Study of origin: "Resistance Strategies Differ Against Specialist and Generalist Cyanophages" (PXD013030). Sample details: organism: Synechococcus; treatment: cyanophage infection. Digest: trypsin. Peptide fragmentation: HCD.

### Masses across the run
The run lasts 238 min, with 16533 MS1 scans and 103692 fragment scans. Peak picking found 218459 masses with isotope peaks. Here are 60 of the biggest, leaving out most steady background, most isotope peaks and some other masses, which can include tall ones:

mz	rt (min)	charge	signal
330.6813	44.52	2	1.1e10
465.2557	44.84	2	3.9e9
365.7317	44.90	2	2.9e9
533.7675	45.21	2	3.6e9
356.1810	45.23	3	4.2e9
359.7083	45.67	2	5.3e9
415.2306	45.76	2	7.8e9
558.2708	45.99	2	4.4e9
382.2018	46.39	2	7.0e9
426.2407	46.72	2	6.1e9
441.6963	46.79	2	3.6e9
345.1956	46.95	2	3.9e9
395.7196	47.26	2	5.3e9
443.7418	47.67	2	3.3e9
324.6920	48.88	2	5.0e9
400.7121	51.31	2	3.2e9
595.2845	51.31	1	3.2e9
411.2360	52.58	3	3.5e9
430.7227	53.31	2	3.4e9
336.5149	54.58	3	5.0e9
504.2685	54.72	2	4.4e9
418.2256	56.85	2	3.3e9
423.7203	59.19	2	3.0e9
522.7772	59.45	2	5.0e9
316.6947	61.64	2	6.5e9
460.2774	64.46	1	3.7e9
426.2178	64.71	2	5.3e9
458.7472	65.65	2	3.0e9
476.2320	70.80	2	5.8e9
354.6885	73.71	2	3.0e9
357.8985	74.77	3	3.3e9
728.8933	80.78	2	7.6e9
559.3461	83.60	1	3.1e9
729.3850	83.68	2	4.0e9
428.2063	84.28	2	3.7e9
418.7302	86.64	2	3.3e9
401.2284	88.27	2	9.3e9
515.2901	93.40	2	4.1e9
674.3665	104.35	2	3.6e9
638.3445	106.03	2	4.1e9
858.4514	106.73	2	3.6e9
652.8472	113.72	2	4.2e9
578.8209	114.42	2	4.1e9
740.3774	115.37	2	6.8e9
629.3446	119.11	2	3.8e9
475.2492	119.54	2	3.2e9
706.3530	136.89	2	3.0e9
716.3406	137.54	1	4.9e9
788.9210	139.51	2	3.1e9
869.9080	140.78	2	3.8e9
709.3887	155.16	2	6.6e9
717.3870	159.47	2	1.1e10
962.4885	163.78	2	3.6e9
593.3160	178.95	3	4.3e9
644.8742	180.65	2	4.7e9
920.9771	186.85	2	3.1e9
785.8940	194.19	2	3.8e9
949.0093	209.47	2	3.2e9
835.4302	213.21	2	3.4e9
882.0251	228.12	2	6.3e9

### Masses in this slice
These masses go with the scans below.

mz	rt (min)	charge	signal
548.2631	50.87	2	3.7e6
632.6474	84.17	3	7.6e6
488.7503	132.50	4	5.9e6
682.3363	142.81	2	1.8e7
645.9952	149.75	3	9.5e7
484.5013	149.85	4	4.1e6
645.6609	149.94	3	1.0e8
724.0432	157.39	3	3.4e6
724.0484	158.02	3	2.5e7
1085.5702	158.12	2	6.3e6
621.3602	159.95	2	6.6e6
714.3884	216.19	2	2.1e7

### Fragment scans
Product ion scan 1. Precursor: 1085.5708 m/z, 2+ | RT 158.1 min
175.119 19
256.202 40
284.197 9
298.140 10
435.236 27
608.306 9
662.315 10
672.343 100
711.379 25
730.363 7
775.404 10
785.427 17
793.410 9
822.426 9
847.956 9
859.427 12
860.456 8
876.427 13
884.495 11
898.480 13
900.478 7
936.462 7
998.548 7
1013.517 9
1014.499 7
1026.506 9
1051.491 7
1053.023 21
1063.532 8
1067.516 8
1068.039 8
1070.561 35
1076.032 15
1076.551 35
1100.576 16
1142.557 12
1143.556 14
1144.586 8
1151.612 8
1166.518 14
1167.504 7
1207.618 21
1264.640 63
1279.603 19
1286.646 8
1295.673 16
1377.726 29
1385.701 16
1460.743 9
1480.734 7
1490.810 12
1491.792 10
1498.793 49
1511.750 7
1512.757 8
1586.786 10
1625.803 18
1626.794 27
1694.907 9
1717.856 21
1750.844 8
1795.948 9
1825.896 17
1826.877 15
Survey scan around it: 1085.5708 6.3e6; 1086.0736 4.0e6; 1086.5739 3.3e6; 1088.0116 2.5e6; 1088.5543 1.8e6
Rank 1: SSTVTGFLIGHGEVIPQASNR
Certainty: 0.99
Peak labels:
672.34	y(6)
1264.64	y(12)
1498.79	b(15)
1070.56	y(10)
1377.73	y(13)
1207.62	y(11)
175.12	y(1)
785.43	y(7)
1385.70	b(14)
1100.58	b(11)
898.48	y(17)^2
1490.81	y(14)
884.50	y(8)
775.40	b(8)-18
662.32	b(7)-18
1795.95	y(17)
1694.91	y(16)
793.41	b(8)
847.96	y(16)^2
284.20	int. LIG
1286.65	b(13)

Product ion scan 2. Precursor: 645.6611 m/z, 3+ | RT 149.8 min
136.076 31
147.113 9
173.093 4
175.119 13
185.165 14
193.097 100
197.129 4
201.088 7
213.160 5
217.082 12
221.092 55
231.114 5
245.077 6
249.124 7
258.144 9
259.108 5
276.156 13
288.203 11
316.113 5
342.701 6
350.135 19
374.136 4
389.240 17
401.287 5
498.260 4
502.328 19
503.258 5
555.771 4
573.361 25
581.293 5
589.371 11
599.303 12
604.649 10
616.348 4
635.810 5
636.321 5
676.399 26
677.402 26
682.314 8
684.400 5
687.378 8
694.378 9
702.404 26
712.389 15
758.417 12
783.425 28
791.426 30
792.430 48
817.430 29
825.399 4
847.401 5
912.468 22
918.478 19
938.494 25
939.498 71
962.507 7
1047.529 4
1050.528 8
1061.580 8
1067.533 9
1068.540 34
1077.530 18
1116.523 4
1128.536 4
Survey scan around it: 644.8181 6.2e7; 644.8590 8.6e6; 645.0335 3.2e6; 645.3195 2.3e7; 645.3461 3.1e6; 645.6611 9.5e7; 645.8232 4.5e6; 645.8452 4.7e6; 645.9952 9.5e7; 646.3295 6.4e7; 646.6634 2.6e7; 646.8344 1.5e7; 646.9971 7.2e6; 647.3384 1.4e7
Rank 1: KLTFLDTPGHEAFTAMR
Certainty: 0.60
Peak labels:
175.12	y(1)
231.11	y(4)-17^2
847.40	y(15)^2
825.40	y(7)
1116.52	y(10)

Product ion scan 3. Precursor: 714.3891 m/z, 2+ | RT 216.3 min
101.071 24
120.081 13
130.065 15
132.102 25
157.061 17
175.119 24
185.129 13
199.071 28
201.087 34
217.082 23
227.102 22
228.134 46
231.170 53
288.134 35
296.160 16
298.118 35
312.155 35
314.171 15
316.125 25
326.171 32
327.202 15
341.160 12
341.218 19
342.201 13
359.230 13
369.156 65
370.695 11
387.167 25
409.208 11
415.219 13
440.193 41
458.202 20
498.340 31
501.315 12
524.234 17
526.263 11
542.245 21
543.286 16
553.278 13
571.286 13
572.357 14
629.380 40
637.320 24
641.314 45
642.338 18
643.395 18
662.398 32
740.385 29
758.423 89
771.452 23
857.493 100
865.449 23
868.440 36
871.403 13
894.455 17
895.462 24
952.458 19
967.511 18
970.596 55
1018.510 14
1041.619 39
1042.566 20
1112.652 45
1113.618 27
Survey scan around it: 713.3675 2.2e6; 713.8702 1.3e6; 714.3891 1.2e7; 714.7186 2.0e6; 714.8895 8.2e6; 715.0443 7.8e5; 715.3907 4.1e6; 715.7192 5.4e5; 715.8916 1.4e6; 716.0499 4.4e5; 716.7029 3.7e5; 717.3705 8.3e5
Rank 1: EWAALVEMPLIR
Certainty: 0.99
Peak labels:
857.49	y(7)
758.42	y(6)
369.16	b(3)-18
1112.65	y(10)
440.19	b(4)-18
629.38	y(5)
1041.62	y(9)
288.13	a(2)
298.12	b(2)-18
498.34	y(4)
387.17	b(3)
175.12	y(1)
458.20	b(4)
553.28	b(5)-18
342.20	int. LVE
571.29	b(5)

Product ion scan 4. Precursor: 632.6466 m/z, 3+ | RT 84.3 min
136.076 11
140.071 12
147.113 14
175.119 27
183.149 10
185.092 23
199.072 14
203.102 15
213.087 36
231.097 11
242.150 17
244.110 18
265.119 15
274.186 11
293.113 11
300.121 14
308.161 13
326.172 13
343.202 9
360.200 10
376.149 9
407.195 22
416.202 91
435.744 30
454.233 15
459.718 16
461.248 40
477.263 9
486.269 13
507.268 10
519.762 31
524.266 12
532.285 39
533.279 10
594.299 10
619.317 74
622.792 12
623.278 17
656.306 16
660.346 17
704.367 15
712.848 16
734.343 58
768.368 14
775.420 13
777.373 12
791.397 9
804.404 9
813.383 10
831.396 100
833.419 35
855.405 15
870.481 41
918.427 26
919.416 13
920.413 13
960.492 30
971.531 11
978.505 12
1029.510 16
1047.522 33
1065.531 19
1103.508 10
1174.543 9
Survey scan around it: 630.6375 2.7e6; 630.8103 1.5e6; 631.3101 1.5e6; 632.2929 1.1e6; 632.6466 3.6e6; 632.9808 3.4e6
Rank 1: ETLQLHAGQSPDSATNAR
Certainty: 0.99
Peak labels:
831.40	y(8)
416.20	y(8)^2
619.32	y(6)
734.34	y(7)
461.25	y(4)
532.29	y(5)
213.09	b(2)-18
833.42	y(16)^2
1047.52	b(10)-18
960.49	b(9)-18
175.12	y(1)
918.43	y(9)
185.09	int. SP
407.20	y(8)-18^2
1065.53	b(10)
242.15	int. LQ
656.31	y(13)^2
459.72	y(9)^2
712.85	y(14)^2
704.37	b(6)-18
203.10	a(2)
454.23	b(4)-18
768.37	y(15)-17^2
300.12	int. SPD
326.17	b(3)-18
524.27	b(10)-18^2
978.51	b(9)
231.10	b(2)
1103.51	y(11)
360.20	y(3)
813.38	y(8)-18
1174.54	y(12)

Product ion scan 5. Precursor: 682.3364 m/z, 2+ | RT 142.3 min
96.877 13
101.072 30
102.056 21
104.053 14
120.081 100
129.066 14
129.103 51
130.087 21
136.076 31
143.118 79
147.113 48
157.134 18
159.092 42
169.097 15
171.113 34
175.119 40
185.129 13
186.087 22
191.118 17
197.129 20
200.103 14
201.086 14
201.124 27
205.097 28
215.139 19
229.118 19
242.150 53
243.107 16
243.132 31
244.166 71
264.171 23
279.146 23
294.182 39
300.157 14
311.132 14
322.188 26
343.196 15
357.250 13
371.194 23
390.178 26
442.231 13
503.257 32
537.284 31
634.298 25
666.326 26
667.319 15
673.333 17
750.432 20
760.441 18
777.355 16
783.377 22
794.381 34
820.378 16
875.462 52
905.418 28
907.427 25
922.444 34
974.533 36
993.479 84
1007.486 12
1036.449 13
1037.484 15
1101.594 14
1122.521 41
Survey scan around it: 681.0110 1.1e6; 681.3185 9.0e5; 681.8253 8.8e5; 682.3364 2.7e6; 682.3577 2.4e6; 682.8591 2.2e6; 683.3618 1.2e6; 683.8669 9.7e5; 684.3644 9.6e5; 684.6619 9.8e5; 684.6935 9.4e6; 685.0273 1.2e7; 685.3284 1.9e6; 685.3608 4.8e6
Rank 1: AGLEAQQEGWFK
Certainty: 0.99
Peak labels:
120.08	immonium F
993.48	y(8)
242.15	b(3)
129.10	y(1)-18
147.11	y(1)
159.09	immonium W
1122.52	y(9)
294.18	y(2)
794.38	y(6)
922.44	y(7)
537.28	y(4)
101.07	a(2)
905.42	y(7)-17
666.33	y(5)
371.19	b(4)
102.06	immonium E
130.09	y(1)-17
673.33	precursor-18^2
777.36	y(6)-17
343.20	a(4)
300.16	int. GLE
129.07	b(2)
442.23	b(5)

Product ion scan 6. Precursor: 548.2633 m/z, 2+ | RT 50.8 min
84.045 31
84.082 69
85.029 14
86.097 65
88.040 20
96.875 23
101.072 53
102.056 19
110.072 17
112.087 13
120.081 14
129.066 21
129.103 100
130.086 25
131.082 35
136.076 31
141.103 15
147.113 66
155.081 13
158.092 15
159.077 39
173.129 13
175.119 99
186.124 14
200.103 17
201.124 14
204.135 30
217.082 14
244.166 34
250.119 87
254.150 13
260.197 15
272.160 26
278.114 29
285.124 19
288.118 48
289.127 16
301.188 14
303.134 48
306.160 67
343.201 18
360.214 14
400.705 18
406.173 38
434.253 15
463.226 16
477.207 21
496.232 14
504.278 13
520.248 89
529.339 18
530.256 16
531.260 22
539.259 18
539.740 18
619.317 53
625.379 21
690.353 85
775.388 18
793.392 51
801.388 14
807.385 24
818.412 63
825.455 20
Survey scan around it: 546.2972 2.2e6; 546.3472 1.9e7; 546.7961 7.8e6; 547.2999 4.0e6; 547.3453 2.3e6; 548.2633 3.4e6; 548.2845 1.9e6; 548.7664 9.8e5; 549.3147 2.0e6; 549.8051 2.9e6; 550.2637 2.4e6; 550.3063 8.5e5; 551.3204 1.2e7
Rank 1: NYQAVGSGSGR
Certainty: 0.99
Peak labels:
175.12	y(1)
520.25	y(6)
250.12	a(2)
690.35	y(8)
818.41	y(9)
101.07	immonium Q
619.32	y(7)
406.17	b(3)
136.08	immonium Y
84.05	immonium Q-17
278.11	b(2)
477.21	b(4)
400.71	y(9)-18^2
539.26	precursor-18^2
463.23	y(5)
158.09	y(1)-17
801.39	y(9)-17
112.09	immonium R-17

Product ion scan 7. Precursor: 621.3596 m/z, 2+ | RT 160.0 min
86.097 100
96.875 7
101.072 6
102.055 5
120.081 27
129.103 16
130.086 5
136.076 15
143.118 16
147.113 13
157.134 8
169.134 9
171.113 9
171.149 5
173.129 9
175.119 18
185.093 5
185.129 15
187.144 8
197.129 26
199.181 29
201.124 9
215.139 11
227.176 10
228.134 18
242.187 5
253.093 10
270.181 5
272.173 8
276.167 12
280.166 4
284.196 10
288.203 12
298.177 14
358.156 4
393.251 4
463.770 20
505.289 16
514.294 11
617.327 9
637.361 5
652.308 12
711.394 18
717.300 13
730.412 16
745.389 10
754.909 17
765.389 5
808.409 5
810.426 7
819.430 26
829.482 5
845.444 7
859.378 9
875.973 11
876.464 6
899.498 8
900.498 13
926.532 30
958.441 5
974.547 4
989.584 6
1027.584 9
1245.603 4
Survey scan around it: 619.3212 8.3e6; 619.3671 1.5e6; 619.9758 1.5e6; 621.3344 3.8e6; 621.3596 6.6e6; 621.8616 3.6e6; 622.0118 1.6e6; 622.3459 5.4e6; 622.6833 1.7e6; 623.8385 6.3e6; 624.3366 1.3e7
Rank 1: ITTPVIEALER
Certainty: 0.99
Peak labels:
86.10	immonium L/I
926.53	y(8)
197.13	b(2)-18
463.77	y(8)^2
175.12	y(1)
505.29	y(9)-18^2
730.41	y(6)
298.18	b(3)-18
215.14	b(2)
514.29	y(9)^2
617.33	y(5)
1027.58	y(9)
187.14	a(2)
829.48	y(7)
102.06	immonium E

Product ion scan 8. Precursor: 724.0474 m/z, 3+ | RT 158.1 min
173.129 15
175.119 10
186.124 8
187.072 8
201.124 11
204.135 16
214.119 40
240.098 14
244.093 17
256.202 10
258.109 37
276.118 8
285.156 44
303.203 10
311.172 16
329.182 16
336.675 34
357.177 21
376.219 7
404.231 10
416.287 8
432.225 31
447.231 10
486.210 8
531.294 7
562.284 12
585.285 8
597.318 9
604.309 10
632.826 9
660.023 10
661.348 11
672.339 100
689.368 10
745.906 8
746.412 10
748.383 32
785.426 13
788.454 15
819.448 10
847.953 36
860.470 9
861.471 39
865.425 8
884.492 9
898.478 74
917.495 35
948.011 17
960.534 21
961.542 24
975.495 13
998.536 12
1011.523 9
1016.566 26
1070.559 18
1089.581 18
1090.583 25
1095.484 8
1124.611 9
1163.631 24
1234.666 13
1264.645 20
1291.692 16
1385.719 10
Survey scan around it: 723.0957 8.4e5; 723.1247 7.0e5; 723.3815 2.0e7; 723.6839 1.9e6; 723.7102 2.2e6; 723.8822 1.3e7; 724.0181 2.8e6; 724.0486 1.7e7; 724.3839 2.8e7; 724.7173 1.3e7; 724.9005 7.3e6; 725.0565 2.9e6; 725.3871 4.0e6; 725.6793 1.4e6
Same neutral mass as scan 1, at another charge and at about the same time. Shared peaks include scan 1's y(1), y(6), y(7), y(8), y(10), y(12), y(16)^2 and y(17)^2.
Rank 1: SSTVTGFLIGHGEVIPQASNR
Certainty: 0.99
Peak labels:
672.34	y(6)
898.48	y(17)^2
258.11	b(3)-18
847.95	y(16)^2
336.68	y(6)^2
357.18	b(4)-18
1264.65	y(12)
1070.56	y(10)
948.01	y(18)^2
173.13	int. TV-28
785.43	y(7)
998.54	y(19)^2
201.12	int. TV
447.23	y(4)
1385.72	b(14)
819.45	y(15)^2
689.37	y(13)^2
175.12	y(1)
604.31	y(11)^2
746.41	y(14)^2 M+1
632.83	y(12)^2
884.49	y(8)
187.07	int. GE
276.12	b(3)
745.91	y(14)^2

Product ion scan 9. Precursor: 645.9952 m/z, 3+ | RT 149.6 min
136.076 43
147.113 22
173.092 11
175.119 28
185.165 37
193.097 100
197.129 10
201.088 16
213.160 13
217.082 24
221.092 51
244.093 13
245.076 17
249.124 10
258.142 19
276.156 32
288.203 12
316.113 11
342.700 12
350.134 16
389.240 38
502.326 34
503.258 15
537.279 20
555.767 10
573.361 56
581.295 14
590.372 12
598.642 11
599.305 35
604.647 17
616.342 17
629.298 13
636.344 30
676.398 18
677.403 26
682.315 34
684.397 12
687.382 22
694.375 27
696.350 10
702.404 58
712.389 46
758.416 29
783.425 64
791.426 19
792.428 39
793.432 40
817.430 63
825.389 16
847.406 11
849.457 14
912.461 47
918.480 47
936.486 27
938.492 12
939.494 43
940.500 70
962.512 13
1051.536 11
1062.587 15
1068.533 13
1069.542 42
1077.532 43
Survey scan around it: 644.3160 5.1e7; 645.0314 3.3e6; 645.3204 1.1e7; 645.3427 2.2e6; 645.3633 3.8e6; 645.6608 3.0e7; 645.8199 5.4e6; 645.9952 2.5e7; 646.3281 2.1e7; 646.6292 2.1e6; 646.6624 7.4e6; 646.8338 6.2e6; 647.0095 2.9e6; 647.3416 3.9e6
Rank 1: KLTFLDTPGHEAFTAMR as its M+1 isotope
Certainty: 0.40
Peak labels:
175.12	y(1)
825.39	y(7)
847.41	y(15)^2
696.35	y(6)

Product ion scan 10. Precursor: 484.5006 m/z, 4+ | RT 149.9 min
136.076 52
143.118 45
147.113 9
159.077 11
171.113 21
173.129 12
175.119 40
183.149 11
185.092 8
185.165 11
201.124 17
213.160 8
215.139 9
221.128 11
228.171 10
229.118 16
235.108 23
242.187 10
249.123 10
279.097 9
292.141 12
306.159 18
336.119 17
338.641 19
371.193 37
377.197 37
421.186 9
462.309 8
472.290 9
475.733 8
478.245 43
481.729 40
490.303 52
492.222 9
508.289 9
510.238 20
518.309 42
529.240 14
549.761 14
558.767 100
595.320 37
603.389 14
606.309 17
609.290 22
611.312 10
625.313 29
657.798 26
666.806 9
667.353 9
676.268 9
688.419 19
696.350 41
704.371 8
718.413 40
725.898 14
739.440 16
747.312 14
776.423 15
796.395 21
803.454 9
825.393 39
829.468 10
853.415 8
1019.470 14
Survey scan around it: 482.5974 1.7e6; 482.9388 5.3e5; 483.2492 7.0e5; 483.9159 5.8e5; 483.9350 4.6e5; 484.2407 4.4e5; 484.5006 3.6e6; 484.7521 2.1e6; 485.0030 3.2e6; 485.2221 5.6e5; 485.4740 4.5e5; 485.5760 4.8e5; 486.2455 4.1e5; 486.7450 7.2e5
Rank 1: KLTFLDTPGHEAFTAMR
Certainty: 0.99
Peak labels:
558.77	y(10)^2
490.30	b(4)
478.25	y(4)
696.35	y(6)
481.73	y(8)^2
175.12	y(1)
718.41	b(6)
825.39	y(7)
377.20	y(3)
625.31	y(5)
657.80	y(12)-18^2
609.29	y(11)^2
510.24	y(9)^2
306.16	y(2)
201.12	int. LD-28
229.12	int. LD
1019.47	y(9)
603.39	b(5)
549.76	y(10)-18^2
292.14	int. PGH
221.13	int. TF-28
242.19	b(2)
249.12	int. TF
611.31	b(11)-18^2
492.22	int. PGHEA
666.81	y(12)^2
421.19	int. PGHE
472.29	b(4)-18
215.14	int. LT
462.31	a(4)

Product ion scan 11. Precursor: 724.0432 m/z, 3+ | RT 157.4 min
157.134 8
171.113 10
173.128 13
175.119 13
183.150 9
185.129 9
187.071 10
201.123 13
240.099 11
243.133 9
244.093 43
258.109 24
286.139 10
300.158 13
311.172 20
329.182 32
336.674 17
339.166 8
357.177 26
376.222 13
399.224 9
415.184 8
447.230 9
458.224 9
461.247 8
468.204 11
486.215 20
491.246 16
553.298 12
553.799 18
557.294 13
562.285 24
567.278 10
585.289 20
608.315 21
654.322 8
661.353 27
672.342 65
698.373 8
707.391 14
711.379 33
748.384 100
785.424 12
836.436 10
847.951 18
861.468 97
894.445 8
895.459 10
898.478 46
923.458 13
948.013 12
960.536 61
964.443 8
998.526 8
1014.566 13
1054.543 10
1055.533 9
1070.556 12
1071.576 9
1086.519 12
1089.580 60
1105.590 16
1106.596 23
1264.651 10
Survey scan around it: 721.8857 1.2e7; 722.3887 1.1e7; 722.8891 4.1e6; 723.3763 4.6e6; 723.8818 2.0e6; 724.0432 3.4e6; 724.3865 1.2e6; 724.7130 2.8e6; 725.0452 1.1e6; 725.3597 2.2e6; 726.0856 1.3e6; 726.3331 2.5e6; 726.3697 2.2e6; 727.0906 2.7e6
The same precursor as scan 8. Recurring here: that scan's y(6), y(6)^2, y(7), y(10), y(12), y(16)^2, y(17)^2 and y(18)^2.
Rank 1: SSTVTGFLIGHGEVIPQASNR
Certainty: 0.90
Peak labels:
672.34	y(6)
898.48	y(17)^2
357.18	b(4)-18
258.11	b(3)-18
847.95	y(16)^2
336.67	y(6)^2
175.12	y(1)
948.01	y(18)^2
1070.56	y(10)
785.42	y(7)
286.14	int. GEV
1264.65	y(12)
458.22	b(5)-18
399.22	int. GEVI
447.23	y(4)
998.53	b(20)^2
654.32	y(6)-18
Likely interfering peptide: ADGLEVLSVADASAK, charge 2, m/z 723.38; its peaks: b(2) 187.07, b(3) 244.09, y(4) 376.22, y(5) 491.25, y(6) 562.29, b(6) 585.29, y(7) 661.35, b(7) 698.37, y(8) 748.38, y(9) 861.47, y(10) 960.54, y(11) 1089.58

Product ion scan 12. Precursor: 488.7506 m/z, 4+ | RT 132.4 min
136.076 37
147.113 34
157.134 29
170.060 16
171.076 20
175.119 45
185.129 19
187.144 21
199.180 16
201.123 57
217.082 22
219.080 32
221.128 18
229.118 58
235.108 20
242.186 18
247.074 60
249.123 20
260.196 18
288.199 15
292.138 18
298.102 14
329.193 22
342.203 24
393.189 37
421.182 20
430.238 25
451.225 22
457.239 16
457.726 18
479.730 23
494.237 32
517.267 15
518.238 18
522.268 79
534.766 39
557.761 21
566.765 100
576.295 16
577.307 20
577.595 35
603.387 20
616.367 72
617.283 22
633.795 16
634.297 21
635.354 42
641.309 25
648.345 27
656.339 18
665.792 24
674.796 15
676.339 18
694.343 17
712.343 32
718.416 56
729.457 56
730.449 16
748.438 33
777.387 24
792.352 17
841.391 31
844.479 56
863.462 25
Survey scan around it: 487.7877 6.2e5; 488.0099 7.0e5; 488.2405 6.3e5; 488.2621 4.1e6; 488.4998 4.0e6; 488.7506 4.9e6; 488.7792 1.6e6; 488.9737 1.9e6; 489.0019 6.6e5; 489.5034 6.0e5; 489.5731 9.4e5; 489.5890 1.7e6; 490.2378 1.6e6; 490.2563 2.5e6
Rank 1: KLTFLDTPGHEAFTAM[Oxidation]R as its M+1 isotope
Certainty: 0.99
Peak labels:
566.77	y(10)^2
718.42	b(6)
175.12	y(1)
534.77	y(10)-64^2
393.19	y(3)
712.34	y(6)
494.24	y(4)
841.39	y(7)
648.35	y(6)-64
430.24	y(4)-64
641.31	y(5)
665.79	y(12)-18^2
777.39	y(7)-64
329.19	y(3)-64
617.28	y(11)^2
557.76	y(10)-18^2
421.18	int. PGHE
603.39	b(5)
577.31	y(5)-64
242.19	b(2)
518.24	y(9)^2
694.34	y(6)-18
674.80	y(12)^2

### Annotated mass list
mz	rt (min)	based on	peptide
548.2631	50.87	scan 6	NYQAVGSGSGR
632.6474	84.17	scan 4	ETLQLHAGQSPDSATNAR
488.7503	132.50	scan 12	KLTFLDTPGHEAFTAM[Oxidation]R as its M+1 isotope
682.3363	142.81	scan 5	AGLEAQQEGWFK
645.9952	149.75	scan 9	KLTFLDTPGHEAFTAMR as its M+1 isotope (only a guess)
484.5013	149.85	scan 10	KLTFLDTPGHEAFTAMR
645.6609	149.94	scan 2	KLTFLDTPGHEAFTAMR (uncertain)
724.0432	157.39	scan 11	SSTVTGFLIGHGEVIPQASNR
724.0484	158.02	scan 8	SSTVTGFLIGHGEVIPQASNR
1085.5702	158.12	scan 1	SSTVTGFLIGHGEVIPQASNR
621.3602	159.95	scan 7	ITTPVIEALER
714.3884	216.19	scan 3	EWAALVEMPLIR